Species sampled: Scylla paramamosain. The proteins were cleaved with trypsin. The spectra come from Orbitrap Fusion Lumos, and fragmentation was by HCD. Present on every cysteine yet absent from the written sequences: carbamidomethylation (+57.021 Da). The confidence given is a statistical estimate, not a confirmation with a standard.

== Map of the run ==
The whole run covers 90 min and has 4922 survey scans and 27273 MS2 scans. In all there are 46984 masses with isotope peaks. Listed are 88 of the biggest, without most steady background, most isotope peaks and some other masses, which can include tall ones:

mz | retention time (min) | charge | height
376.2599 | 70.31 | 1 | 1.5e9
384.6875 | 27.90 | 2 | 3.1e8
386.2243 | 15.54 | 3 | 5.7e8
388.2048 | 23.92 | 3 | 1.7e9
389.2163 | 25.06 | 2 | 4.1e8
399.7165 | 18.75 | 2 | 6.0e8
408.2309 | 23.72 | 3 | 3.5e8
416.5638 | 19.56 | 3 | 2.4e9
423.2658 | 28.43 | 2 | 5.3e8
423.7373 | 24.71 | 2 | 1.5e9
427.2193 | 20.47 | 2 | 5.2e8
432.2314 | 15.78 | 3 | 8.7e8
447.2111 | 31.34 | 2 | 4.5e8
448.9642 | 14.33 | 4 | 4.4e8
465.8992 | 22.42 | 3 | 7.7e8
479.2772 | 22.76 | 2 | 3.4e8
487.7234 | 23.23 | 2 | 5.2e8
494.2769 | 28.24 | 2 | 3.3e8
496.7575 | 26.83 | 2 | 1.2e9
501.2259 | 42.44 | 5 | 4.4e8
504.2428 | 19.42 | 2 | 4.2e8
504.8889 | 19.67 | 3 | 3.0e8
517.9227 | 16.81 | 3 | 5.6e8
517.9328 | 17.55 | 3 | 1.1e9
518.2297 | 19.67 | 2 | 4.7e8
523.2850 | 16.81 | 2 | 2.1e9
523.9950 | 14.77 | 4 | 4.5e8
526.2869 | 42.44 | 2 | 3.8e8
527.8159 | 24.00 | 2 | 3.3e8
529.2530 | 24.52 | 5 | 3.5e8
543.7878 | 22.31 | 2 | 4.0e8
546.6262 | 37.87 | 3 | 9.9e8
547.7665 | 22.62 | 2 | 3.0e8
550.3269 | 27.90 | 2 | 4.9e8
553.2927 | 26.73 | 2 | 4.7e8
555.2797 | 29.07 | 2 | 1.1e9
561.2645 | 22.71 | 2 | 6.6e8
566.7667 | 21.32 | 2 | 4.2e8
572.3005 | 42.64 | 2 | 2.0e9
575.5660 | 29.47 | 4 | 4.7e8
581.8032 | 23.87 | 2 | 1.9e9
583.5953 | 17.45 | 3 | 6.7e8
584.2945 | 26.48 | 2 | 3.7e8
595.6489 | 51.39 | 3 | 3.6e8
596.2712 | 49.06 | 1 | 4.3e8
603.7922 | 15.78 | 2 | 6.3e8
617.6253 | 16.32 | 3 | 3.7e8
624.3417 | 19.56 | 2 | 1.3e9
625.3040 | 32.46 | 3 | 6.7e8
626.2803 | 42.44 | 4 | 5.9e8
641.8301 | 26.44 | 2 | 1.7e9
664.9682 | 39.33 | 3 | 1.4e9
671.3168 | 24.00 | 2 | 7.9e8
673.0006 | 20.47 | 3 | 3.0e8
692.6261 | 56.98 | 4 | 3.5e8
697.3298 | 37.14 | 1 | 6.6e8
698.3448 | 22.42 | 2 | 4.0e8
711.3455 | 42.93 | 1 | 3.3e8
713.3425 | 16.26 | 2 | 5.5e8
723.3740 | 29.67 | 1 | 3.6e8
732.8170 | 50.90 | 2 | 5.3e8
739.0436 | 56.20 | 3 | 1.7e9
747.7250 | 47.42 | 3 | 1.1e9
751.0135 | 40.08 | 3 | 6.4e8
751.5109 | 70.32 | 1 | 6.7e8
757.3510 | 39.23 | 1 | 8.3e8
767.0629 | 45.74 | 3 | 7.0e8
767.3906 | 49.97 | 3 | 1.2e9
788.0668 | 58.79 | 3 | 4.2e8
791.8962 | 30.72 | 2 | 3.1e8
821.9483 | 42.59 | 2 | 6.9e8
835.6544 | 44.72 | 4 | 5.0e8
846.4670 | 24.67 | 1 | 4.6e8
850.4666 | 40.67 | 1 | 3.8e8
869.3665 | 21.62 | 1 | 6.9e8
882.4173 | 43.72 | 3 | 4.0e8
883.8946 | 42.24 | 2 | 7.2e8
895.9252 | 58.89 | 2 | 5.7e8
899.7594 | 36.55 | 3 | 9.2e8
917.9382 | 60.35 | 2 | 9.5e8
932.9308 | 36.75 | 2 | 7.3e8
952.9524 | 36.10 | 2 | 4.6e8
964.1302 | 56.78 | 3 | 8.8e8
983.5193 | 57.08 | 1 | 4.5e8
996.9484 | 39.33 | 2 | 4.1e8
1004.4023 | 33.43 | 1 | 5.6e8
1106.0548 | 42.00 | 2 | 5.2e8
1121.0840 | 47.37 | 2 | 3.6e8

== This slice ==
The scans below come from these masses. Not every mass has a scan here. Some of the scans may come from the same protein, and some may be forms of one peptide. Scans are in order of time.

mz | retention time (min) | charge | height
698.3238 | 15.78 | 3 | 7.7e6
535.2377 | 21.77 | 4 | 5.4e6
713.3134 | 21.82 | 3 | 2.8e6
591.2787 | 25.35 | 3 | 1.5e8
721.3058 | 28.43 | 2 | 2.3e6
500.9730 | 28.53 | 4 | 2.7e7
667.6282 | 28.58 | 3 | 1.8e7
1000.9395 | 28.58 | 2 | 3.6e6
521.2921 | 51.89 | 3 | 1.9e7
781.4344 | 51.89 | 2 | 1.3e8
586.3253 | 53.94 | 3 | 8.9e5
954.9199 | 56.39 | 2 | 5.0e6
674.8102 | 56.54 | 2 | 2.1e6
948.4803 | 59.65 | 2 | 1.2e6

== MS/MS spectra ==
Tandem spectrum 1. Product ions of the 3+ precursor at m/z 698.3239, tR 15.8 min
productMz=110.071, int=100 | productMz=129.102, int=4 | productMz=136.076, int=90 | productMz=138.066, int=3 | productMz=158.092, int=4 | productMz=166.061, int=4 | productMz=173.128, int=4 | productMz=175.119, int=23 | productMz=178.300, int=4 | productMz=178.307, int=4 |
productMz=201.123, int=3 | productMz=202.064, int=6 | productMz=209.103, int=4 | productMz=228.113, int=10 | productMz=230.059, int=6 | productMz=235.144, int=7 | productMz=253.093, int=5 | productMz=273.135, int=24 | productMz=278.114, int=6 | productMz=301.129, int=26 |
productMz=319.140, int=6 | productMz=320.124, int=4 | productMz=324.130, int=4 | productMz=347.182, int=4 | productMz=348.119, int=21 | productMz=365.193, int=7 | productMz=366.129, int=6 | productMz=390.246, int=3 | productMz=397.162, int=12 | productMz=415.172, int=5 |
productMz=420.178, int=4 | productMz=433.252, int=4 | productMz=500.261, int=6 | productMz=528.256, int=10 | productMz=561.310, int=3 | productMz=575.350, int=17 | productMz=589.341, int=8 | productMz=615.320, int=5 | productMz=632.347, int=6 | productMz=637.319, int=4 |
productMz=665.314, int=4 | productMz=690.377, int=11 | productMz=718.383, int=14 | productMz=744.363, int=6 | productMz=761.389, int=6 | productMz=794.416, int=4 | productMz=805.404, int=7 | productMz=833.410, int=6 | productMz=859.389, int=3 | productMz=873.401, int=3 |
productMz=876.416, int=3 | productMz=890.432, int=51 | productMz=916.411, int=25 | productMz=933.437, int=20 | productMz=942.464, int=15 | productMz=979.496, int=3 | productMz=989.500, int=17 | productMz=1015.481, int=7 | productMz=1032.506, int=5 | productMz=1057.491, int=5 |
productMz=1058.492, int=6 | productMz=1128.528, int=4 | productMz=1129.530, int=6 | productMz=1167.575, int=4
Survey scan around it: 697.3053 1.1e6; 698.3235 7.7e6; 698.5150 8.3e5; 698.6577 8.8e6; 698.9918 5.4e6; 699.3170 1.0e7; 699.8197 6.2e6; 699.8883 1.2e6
Top candidate: HYNIHYHADHDDTVSIR (confidence 99%)
Source protein: a variant or close relative of Tyrosinase copper-binding domain-containing protein (O3P69_004988, A0AAW0UDF1)
Fragment matches: imm. H at 110.071, imm. Y at 136.076, y1-NH3 at 158.092, int TV-CO at 173.128, y1 at 175.119, int TV at 201.123, int HA at 209.103, int DH at 253.093, a2 at 273.135, int YN at 278.114, b2 at 301.129, int HAD at 324.130, int NIH at 365.193, b3-H2O at 397.162, b3 at 415.172, a4 at 500.261, b4 at 528.256, y5 at 575.350, a5 at 637.319, b5 at 665.314, y6 at 690.377, y7 at 805.404, y8 at 942.464, y9 at 1057.491, y9 iso1 at 1058.492, y10 at 1128.528

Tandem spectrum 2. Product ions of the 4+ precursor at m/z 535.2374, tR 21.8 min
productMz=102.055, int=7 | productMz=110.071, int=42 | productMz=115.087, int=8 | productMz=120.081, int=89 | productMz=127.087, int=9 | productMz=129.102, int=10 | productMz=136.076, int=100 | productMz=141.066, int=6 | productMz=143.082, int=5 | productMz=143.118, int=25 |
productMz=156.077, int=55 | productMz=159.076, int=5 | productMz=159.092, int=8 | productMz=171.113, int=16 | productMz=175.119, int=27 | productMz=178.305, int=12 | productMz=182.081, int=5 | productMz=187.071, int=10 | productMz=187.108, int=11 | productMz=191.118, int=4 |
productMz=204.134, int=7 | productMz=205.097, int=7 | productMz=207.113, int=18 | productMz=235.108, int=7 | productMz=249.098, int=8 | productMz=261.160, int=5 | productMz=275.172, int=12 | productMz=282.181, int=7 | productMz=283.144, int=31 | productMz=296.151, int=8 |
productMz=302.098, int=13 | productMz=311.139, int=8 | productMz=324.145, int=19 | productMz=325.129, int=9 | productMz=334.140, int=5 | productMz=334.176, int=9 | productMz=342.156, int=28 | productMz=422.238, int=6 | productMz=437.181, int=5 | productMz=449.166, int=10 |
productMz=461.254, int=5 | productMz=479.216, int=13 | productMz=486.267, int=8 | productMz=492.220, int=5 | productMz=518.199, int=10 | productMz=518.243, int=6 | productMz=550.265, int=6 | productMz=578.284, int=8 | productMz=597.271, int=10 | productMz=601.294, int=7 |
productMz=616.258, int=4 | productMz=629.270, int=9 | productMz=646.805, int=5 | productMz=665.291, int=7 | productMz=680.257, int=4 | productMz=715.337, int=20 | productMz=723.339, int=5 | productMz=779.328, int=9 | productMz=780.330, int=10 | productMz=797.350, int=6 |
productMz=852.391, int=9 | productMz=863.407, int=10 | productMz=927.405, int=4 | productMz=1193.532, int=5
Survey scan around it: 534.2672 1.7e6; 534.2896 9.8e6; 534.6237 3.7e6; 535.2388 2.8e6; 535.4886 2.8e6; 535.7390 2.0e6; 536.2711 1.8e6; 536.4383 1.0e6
Top candidate: VAYFGEDVGM(+15.99)NSHHVHWH (confidence 99%)
Source protein: a variant or close relative of Tyrosinase copper-binding domain-containing protein (O3P69_004988, A0AAW0UDF1)
Fragment matches: imm. E at 102.055, imm. H at 110.071, imm. F at 120.081, imm. Y at 136.076, a2 at 143.118, y1 at 156.077, int GE-CO at 159.076, imm. W at 159.092, b2 at 171.113, int GE at 187.071, int FG at 205.097, int AY-CO at 207.113, int AY at 235.108, int YF-CO at 283.144, int GED at 302.098, int YF at 311.139, y2-H2O at 324.145, int FGE at 334.140, b3 at 334.176, y2 at 342.156, int FGED at 449.166, y3 at 479.216, y4 at 578.284, y10-CH4SO++ at 597.271, y10++ at 629.270, y5 at 715.337, y10-CH4SO at 1193.532

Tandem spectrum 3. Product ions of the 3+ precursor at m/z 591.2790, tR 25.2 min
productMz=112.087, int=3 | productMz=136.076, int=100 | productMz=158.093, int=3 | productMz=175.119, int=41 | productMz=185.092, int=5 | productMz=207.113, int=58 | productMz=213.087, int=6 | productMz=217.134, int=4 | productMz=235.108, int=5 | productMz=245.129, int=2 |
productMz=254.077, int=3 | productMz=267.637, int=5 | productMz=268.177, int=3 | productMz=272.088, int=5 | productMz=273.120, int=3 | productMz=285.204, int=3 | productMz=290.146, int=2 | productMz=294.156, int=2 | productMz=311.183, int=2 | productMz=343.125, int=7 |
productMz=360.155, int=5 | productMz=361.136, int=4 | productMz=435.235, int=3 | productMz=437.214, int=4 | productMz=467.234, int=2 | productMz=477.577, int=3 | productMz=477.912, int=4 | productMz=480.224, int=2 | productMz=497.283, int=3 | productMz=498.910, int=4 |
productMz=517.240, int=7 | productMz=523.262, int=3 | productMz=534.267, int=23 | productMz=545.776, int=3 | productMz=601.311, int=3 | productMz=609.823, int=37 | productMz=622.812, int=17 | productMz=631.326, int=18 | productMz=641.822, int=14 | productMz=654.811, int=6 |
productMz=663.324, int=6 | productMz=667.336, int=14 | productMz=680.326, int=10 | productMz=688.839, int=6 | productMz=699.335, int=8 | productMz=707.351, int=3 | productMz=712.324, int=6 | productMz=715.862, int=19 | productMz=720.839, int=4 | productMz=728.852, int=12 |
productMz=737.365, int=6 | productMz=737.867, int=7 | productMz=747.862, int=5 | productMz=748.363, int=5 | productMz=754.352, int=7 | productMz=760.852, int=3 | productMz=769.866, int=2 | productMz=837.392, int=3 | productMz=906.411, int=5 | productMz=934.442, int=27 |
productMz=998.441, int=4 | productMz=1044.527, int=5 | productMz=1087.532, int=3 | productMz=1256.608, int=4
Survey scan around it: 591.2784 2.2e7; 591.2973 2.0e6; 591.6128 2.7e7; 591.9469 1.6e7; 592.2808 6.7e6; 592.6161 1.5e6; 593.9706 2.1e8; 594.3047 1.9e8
Top candidate: (+43.01)-AYPDKRPM(+15.99)GYPFDR (confidence 65%); else AYPDK(+43.01)RPM(+15.99)GYPFDR (confidence 15%); else something unlisted (confidence 20%)
Source protein: a variant or close relative of Tyrosinase copper-binding domain-containing protein (O3P69_004988, A0AAW0UDF1), if the peptide is right
Fragment matches (top candidate): imm. R-NH3 at 112.087, imm. Y at 136.076, y1-NH3 at 158.093, y1 at 175.119, y4++ at 267.637, y2-NH3 at 273.120, y2 at 290.146, int PFD at 360.155, y3 at 437.214, int PDKR at 497.283, y12+++ at 498.910, y4-NH3 at 517.240, y4 at 534.267, y10-CH4SO++ at 609.823, y10++ at 641.822, y11-CH4SO++ at 667.336, y11++ at 699.335, y12-CH4SO++ at 715.862, y12++ at 747.862, y12++ iso1 at 748.363, y6 at 754.352, y7-CH4SO at 837.392, y8-CH4SO at 934.442, y8 at 998.441

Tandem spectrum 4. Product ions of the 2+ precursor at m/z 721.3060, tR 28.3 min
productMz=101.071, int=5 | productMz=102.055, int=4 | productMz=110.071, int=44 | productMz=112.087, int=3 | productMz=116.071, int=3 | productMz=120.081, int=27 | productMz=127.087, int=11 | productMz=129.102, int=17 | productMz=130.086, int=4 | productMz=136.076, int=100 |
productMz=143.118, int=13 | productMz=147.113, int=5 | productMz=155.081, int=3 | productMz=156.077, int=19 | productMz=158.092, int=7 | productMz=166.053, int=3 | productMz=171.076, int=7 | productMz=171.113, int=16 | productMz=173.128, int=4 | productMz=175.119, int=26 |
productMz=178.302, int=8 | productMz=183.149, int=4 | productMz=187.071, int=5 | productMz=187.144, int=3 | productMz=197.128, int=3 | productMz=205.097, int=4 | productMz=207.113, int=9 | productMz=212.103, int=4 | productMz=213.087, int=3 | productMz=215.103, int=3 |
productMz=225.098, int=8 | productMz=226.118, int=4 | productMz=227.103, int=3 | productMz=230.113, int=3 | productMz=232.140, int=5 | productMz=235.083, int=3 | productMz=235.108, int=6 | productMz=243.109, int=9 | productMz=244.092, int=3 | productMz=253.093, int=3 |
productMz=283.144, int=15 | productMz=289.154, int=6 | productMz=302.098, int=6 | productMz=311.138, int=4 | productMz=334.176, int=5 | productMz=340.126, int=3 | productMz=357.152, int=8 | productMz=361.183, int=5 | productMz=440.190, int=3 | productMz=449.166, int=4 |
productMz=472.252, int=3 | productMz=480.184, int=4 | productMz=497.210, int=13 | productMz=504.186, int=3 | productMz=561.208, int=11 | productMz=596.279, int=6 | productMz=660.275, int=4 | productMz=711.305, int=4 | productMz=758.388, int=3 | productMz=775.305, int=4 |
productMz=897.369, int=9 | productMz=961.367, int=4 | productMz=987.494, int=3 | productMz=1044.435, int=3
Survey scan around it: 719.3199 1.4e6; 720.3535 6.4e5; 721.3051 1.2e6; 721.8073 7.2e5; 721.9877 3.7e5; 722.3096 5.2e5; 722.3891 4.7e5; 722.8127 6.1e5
Compared with scan 2, this peptide measures about 696.32 Da lighter. The peaks in common include that scan's b2, b3 and y1.
Top candidate: VAYFGEDVGM(+15.99)NSH (confidence 99%)
Source protein: a variant or close relative of Tyrosinase copper-binding domain-containing protein (O3P69_004988, A0AAW0UDF1)
Fragment matches: imm. E at 102.055, imm. H at 110.071, imm. F at 120.081, imm. Y at 136.076, a2 at 143.118, y1 at 156.077, b2 at 171.113, int GE at 187.071, int FG at 205.097, int AY-CO at 207.113, int DV at 215.103, y2-H2O at 225.098, int AY at 235.108, y2 at 243.109, int YF-CO at 283.144, int GED at 302.098, int YF at 311.138, b3 at 334.176, y3-NH3 at 340.126, y3 at 357.152, y4-CH4SO at 440.190, int FGED at 449.166, y5-CH4SO at 497.210, y4 at 504.186, y5 at 561.208, y6-CH4SO at 596.279, y6 at 660.275, y7-CH4SO at 711.305, y7 at 775.305, y9-CH4SO at 897.369, y9 at 961.367, y10-CH4SO at 1044.435

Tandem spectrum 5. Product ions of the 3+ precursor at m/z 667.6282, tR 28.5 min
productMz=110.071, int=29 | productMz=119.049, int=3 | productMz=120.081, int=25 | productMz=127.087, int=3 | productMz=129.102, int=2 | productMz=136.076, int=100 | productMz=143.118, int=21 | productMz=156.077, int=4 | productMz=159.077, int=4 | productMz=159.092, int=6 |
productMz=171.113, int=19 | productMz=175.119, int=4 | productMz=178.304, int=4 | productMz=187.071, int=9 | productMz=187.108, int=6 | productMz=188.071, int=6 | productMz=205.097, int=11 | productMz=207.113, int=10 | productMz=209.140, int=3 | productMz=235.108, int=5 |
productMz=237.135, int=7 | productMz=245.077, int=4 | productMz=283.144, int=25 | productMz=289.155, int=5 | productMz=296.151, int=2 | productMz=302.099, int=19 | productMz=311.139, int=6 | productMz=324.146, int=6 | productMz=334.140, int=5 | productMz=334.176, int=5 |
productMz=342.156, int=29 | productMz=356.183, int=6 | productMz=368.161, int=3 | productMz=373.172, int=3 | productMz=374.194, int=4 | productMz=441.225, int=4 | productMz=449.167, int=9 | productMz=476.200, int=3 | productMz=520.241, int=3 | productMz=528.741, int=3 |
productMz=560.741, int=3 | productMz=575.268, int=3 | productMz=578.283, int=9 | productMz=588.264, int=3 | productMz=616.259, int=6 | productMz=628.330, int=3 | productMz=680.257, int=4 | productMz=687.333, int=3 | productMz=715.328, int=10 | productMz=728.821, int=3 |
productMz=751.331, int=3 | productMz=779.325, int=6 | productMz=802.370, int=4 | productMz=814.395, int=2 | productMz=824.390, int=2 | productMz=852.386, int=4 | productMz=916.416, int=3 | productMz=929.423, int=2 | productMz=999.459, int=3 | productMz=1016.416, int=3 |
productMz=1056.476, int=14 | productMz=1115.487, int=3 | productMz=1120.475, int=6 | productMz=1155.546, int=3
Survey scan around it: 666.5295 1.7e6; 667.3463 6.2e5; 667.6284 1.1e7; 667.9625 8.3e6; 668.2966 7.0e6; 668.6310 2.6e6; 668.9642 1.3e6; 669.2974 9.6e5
Compared with scan 2, this peptide measures about 137.06 Da lighter. The peaks in common include that scan's b2 and b3. Moved by the same mass, divided by the ion's charge: that scan's y2 to 205.097 (y1 here), y3 to 342.156 (y2 here), y4 to 441.225 (y3 here), y5 to 578.283 (y4 here), y10++ to 560.741 (y9++ here).
Top candidate: VAYFGEDVGM(+15.99)NSHHVHW (confidence 99%)
Source protein: a variant or close relative of Tyrosinase copper-binding domain-containing protein (O3P69_004988, A0AAW0UDF1)
Fragment matches: imm. H at 110.071, imm. F at 120.081, imm. Y at 136.076, a2 at 143.118, int GE-CO at 159.077, imm. W at 159.092, b2 at 171.113, int GE at 187.071, y1 at 205.097, int AY-CO at 207.113, int HV-CO at 209.140, int AY at 235.108, int HV at 237.135, int ED at 245.077, int YF-CO at 283.144, int GED at 302.099, int YF at 311.139, y2-H2O at 324.146, int FGE at 334.140, b3 at 334.176, y2 at 342.156, int YFG at 368.161, int HHV at 374.194, y3 at 441.225, int FGED at 449.167, int NSHH at 476.200, y9-CH4SO++ at 528.741, y9++ at 560.741, y4 at 578.283, y6 at 802.370, y7 at 916.416, y8-CH4SO at 999.459, y9-CH4SO at 1056.476, y9 at 1120.475, y10-CH4SO at 1155.546

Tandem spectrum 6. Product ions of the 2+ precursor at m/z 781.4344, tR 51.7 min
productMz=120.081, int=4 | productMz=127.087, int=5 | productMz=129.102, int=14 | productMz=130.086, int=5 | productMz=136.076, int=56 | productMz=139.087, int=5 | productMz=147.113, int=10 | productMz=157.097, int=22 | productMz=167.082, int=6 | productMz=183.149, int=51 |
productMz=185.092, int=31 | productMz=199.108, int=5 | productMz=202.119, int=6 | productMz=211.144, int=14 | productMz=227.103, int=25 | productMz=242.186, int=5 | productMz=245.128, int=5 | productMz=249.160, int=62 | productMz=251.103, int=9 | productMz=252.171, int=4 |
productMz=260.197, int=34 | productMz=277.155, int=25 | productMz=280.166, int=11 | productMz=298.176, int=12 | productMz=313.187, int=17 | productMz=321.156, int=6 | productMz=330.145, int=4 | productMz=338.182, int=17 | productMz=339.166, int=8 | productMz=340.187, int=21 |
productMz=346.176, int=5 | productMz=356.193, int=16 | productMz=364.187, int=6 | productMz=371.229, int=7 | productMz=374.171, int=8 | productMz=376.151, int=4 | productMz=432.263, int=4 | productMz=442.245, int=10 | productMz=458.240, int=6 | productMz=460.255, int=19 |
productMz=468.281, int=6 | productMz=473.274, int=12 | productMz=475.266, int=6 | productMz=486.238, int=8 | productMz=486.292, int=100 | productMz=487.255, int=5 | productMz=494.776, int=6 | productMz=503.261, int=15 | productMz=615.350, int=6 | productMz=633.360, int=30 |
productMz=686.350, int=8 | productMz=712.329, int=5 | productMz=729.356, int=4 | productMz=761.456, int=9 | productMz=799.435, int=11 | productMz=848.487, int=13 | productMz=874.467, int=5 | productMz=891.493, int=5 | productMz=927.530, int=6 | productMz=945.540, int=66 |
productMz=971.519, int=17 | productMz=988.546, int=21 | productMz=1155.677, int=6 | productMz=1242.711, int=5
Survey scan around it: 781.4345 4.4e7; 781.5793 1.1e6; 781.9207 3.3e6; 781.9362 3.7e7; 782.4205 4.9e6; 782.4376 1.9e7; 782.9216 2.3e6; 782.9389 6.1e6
Top candidate: (+43.01)-IYSPIPSKFPELK (confidence 80%); else something unlisted (confidence 20%)
Source protein: a variant or close relative of Tyrosinase copper-binding domain-containing protein (O3P69_004988, A0AAW0UDF1), if the peptide is right
Fragment matches: imm. F at 120.081, a1 at 129.102, y1-NH3 at 130.086, imm. Y at 136.076, y1 at 147.113, b1 at 157.097, int SP-H2O at 167.082, int PI-CO at 183.149, int SP at 185.092, int PE-CO at 199.108, int PI at 211.144, int PE at 227.103, y2-H2O at 242.186, int FP at 245.128, int YS at 251.103, y2 at 260.197, int SPI-H2O at 280.166, int SPI at 298.176, int PSK at 313.187, int PEL at 340.187, y3-H2O at 371.229, int FPE at 374.171, int PSKF at 460.255, y4-H2O at 468.281, y8++ at 473.274, b4-H2O at 486.238, y4 at 486.292, int FPEL at 487.255, y5-H2O at 615.350, y5 at 633.360, int PSKFPE at 686.350, y6 at 761.456, y7 at 848.487, y8-H2O at 927.530, y8 at 945.540, y10 at 1155.677, y11 at 1242.711

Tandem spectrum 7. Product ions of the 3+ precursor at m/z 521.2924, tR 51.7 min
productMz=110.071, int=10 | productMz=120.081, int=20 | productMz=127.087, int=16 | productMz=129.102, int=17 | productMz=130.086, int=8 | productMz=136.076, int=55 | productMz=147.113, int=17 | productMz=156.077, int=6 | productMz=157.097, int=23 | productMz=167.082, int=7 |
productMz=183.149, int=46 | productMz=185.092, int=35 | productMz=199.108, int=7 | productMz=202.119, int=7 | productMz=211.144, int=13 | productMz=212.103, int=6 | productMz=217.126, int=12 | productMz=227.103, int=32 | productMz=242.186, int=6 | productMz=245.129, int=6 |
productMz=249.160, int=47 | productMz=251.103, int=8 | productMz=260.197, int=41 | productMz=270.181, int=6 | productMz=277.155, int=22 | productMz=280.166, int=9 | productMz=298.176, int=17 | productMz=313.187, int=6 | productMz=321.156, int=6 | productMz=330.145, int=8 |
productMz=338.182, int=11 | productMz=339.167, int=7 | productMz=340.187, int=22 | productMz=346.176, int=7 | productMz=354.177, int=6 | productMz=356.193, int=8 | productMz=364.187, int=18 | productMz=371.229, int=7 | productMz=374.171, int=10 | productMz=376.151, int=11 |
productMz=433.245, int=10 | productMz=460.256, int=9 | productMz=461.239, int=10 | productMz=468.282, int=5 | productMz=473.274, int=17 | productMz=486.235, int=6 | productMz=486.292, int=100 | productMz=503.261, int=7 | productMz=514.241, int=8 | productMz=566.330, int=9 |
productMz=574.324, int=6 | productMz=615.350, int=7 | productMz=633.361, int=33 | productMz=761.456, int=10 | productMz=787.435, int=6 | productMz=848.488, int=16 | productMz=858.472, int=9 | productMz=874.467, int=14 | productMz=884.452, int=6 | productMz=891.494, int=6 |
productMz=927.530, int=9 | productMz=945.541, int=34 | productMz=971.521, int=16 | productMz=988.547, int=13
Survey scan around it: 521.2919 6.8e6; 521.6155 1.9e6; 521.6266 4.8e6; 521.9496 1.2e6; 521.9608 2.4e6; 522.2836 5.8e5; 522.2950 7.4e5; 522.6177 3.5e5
Top candidate: IYSPIPSK(+43.01)FPELK (confidence 70%); else something unlisted (confidence 30%)
Source protein: a variant or close relative of Tyrosinase copper-binding domain-containing protein (O3P69_004988, A0AAW0UDF1), if the peptide is right
Fragment matches: imm. F at 120.081, y1-H2O at 129.102, y1-NH3 at 130.086, imm. Y at 136.076, y1 at 147.113, int SP-CO at 157.097, int SP-H2O at 167.082, int PI-CO at 183.149, int SP at 185.092, int PE-CO at 199.108, int PI at 211.144, int PE at 227.103, y2-H2O at 242.186, int FP at 245.129, a2 at 249.160, int YS at 251.103, y2 at 260.197, b2 at 277.155, int SPI-H2O at 280.166, int SPI at 298.176, int PSK(+43.01)-H2O at 338.182, int PEL at 340.187, b3-H2O at 346.176, int PSK(+43.01) at 356.193, b3 at 364.187, y3-H2O at 371.229, int FPE at 374.171, a4 at 433.245, b4 at 461.239, y4-H2O at 468.282, y4 at 486.292, int PSK(+43.01)F at 503.261, int PIPSK(+43.01) at 566.330, b5 at 574.324, y5-H2O at 615.350, y5 at 633.361, y6-NH3 at 787.435, y7-NH3 at 874.467, y7 at 891.494, y8-NH3 at 971.521, y8 at 988.547

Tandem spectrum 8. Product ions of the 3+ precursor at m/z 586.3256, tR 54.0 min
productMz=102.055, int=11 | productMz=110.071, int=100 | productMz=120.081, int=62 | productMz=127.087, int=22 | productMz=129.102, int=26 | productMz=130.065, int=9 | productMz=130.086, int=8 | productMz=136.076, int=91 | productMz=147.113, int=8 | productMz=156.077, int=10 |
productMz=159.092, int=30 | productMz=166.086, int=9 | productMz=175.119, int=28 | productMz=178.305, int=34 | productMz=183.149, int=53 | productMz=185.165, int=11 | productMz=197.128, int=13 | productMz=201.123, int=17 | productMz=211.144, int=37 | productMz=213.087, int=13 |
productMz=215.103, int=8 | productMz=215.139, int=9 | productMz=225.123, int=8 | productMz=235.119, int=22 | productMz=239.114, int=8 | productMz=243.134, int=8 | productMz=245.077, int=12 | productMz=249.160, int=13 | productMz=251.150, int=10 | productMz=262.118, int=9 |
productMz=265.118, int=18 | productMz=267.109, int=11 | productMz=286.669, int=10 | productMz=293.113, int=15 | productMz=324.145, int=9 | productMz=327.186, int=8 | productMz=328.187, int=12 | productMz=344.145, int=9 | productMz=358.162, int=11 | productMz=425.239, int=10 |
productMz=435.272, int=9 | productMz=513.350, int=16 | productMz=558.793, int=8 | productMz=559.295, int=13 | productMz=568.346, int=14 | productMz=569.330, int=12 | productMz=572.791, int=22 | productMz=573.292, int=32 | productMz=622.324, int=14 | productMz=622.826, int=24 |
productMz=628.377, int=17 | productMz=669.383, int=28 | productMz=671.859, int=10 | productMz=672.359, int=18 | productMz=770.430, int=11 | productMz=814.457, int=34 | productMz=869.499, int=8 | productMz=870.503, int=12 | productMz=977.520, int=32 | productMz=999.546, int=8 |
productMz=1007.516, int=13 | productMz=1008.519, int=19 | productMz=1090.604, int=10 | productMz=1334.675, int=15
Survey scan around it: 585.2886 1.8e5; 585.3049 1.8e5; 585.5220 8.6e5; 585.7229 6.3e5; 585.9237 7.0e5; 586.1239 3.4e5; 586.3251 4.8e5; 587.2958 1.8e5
Top candidate: LPLVDELYWDRPIK (confidence 99%)
Source protein: a variant or close relative of Tyrosinase copper-binding domain-containing protein (O3P69_004988, A0AAW0UDF1)
Fragment matches: imm. E at 102.055, y1-H2O at 129.102, y1-NH3 at 130.086, imm. Y at 136.076, y1 at 147.113, imm. W at 159.092, a2 at 183.149, b2 at 211.144, int LVD at 328.187, int VDE at 344.145, int DEL at 358.162, int PLVD at 425.239, y4 at 513.350, y5 at 628.377, y6 at 814.457, y7 at 977.520, y8 at 1090.604, y10 at 1334.675

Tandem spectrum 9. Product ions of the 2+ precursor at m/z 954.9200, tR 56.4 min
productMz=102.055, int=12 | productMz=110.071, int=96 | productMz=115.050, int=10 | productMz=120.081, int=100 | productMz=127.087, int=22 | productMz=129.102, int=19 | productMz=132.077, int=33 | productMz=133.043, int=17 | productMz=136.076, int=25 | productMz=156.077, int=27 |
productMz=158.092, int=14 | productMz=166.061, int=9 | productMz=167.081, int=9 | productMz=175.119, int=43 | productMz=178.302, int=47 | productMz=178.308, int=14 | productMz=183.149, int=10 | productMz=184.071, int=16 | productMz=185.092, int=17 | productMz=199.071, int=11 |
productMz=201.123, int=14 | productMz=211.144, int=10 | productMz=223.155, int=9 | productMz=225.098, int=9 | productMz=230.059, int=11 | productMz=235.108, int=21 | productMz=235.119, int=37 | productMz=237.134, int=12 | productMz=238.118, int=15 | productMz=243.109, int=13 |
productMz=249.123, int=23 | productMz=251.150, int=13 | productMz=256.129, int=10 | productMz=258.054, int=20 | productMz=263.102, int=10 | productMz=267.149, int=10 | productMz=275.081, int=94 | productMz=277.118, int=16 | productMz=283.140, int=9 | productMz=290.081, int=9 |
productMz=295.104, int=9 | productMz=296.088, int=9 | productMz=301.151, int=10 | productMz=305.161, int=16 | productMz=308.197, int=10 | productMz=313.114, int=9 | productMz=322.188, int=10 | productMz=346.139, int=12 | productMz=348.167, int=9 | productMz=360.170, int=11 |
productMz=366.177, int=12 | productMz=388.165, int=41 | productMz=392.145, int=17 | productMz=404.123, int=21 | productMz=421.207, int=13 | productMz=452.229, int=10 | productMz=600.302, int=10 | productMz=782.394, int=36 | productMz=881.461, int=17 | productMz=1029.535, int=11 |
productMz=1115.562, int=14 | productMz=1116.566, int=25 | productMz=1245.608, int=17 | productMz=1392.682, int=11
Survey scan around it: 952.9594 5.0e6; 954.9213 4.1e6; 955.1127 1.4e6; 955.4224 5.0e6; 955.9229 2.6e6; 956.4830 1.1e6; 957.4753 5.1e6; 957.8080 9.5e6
Top candidate: NCENFESFVGNAAFFR (confidence 90%)
Source protein: a variant or close relative of Tyrosinase copper-binding domain-containing protein (O3P69_004988, A0AAW0UDF1)
Fragment matches: imm. E at 102.055, imm. F at 120.081, imm. C(cam) at 133.043, y1-NH3 at 158.092, y1 at 175.119, int GNA at 243.109, b2-NH3 at 258.054, b2 at 275.081, y2-NH3 at 305.161, y2 at 322.188, b3 at 404.123, y3-NH3 at 452.229, y7 at 782.394, y8 at 881.461, y10 at 1115.562

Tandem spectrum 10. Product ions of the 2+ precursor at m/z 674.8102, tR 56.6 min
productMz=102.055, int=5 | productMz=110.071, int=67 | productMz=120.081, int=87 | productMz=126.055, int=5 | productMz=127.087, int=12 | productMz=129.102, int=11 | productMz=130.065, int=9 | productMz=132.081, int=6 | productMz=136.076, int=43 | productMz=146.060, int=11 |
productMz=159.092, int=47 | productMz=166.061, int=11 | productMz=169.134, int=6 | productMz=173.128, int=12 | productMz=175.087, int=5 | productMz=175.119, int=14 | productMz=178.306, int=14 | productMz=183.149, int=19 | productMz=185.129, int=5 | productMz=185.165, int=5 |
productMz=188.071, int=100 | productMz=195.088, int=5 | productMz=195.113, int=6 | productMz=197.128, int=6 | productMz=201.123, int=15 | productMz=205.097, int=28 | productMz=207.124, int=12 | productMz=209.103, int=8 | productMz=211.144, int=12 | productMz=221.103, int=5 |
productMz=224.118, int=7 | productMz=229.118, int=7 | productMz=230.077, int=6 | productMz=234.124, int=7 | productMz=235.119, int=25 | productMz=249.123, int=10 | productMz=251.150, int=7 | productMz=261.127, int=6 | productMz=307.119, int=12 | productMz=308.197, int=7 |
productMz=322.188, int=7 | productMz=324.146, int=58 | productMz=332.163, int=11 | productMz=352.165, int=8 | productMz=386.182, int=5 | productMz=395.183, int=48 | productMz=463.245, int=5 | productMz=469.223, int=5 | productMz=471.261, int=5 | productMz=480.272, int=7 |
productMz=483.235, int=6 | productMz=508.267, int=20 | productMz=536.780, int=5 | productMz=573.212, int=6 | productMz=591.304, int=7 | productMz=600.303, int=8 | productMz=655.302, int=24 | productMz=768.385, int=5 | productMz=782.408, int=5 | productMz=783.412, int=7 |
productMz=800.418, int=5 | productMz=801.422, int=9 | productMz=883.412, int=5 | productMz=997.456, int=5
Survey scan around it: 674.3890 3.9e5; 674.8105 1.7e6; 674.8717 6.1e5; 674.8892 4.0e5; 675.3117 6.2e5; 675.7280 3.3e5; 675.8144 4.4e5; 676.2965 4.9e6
Top candidate: WHAIM(+15.99)IDNFW (confidence 99%)
Source protein: a variant or close relative of Tyrosinase copper-binding domain-containing protein (O3P69_004988, A0AAW0UDF1)
Fragment matches: imm. H at 110.071, imm. F at 120.081, imm. W at 159.092, int AI at 185.129, int ID-CO at 201.123, y1 at 205.097, int HA at 209.103, int ID at 229.118, int DN at 230.077, int IM(+15.99) at 261.127, int HAI at 322.188, b2 at 324.146, int AIM(+15.99) at 332.163, y2 at 352.165, b3 at 395.183, int HAIM(+15.99) at 469.223, a4 at 480.272, b4 at 508.267, b5-CH4SO at 591.304, b5 at 655.302, b6 at 768.385, b7 at 883.412, b8 at 997.456

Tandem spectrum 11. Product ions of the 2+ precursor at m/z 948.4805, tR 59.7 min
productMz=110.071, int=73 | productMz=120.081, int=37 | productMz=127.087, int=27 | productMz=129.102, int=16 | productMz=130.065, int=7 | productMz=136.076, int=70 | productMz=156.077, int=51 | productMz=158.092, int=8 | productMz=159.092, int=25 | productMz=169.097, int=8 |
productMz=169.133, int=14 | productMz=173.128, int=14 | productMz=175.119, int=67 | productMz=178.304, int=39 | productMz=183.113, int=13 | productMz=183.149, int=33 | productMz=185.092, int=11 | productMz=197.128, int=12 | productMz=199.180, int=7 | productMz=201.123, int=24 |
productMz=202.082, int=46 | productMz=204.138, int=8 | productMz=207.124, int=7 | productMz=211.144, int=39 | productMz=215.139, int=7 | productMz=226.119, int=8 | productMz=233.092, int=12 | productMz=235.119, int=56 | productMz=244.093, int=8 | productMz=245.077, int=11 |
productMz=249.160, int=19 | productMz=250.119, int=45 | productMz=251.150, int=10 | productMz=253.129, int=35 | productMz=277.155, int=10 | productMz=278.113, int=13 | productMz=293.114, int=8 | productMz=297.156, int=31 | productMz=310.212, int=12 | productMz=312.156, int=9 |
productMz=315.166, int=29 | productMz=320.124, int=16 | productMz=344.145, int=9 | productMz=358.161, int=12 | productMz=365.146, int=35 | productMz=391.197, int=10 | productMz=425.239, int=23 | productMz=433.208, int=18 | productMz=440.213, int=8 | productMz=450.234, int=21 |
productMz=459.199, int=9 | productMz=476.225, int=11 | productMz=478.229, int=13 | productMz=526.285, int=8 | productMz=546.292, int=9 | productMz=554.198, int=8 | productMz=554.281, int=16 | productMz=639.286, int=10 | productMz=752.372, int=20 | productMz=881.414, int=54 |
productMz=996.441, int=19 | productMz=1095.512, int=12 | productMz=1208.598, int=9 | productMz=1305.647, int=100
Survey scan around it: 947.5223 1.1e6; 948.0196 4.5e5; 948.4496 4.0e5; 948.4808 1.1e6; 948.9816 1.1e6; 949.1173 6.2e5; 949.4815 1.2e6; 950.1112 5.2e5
Top candidate: LSNYLPLVDELYWDR (confidence 99%)
Source protein: a variant or close relative of Tyrosinase copper-binding domain-containing protein (O3P69_004988, A0AAW0UDF1)
Fragment matches: imm. Y at 136.076, y1-NH3 at 158.092, imm. W at 159.092, a2 at 173.128, y1 at 175.119, b2-H2O at 183.113, b2 at 201.123, b3-H2O at 297.156, int PLV at 310.212, b3 at 315.166, int VDE at 344.145, int DEL at 358.161, int SNY at 365.146, int NYL at 391.197, int PLVD at 425.239, a4 at 450.234, y3-NH3 at 459.199, y3 at 476.225, b4 at 478.229, int PLVDE at 554.281, y4 at 639.286, y5 at 752.372, y6 at 881.414, y7 at 996.441, y8 at 1095.512, y9 at 1208.598, y10 at 1305.647

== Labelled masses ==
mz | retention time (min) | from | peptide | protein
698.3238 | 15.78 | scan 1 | HYNIHYHADHDDTVSIR | a variant or close relative of Tyrosinase copper-binding domain-containing protein (A0AAW0UDF1)
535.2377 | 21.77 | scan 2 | VAYFGEDVGM(+15.99)NSHHVHWH | a variant or close relative of Tyrosinase copper-binding domain-containing protein (A0AAW0UDF1)
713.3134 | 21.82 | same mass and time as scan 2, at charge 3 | VAYFGEDVGM(+15.99)NSHHVHWH | a variant or close relative of Tyrosinase copper-binding domain-containing protein (A0AAW0UDF1)
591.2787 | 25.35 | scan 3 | (+43.01)-AYPDKRPM(+15.99)GYPFDR (uncertain) | a variant or close relative of Tyrosinase copper-binding domain-containing protein (A0AAW0UDF1), if the peptide is right
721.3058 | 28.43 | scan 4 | VAYFGEDVGM(+15.99)NSH | a variant or close relative of Tyrosinase copper-binding domain-containing protein (A0AAW0UDF1)
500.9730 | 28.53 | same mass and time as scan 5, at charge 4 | VAYFGEDVGM(+15.99)NSHHVHW | a variant or close relative of Tyrosinase copper-binding domain-containing protein (A0AAW0UDF1)
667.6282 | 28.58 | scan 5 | VAYFGEDVGM(+15.99)NSHHVHW | a variant or close relative of Tyrosinase copper-binding domain-containing protein (A0AAW0UDF1)
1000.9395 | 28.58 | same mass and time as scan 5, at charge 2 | VAYFGEDVGM(+15.99)NSHHVHW | a variant or close relative of Tyrosinase copper-binding domain-containing protein (A0AAW0UDF1)
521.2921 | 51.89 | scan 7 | IYSPIPSK(+43.01)FPELK (uncertain) | a variant or close relative of Tyrosinase copper-binding domain-containing protein (A0AAW0UDF1), if the peptide is right
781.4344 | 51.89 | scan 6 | (+43.01)-IYSPIPSKFPELK (uncertain) | a variant or close relative of Tyrosinase copper-binding domain-containing protein (A0AAW0UDF1), if the peptide is right
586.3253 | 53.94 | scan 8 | LPLVDELYWDRPIK | a variant or close relative of Tyrosinase copper-binding domain-containing protein (A0AAW0UDF1)
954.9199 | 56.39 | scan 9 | NCENFESFVGNAAFFR | a variant or close relative of Tyrosinase copper-binding domain-containing protein (A0AAW0UDF1)
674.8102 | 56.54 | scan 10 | WHAIM(+15.99)IDNFW | a variant or close relative of Tyrosinase copper-binding domain-containing protein (A0AAW0UDF1)
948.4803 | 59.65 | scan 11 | LSNYLPLVDELYWDR | a variant or close relative of Tyrosinase copper-binding domain-containing protein (A0AAW0UDF1)

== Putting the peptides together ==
- Scans 1, 2, 4, 5, 8, 9, 10 and 11: 8 peptides of Tyrosinase copper-binding domain-containing protein (O3P69_004988, A0AAW0UDF1) or of its close relatives. Scans 3, 6 and 7 may belong here too.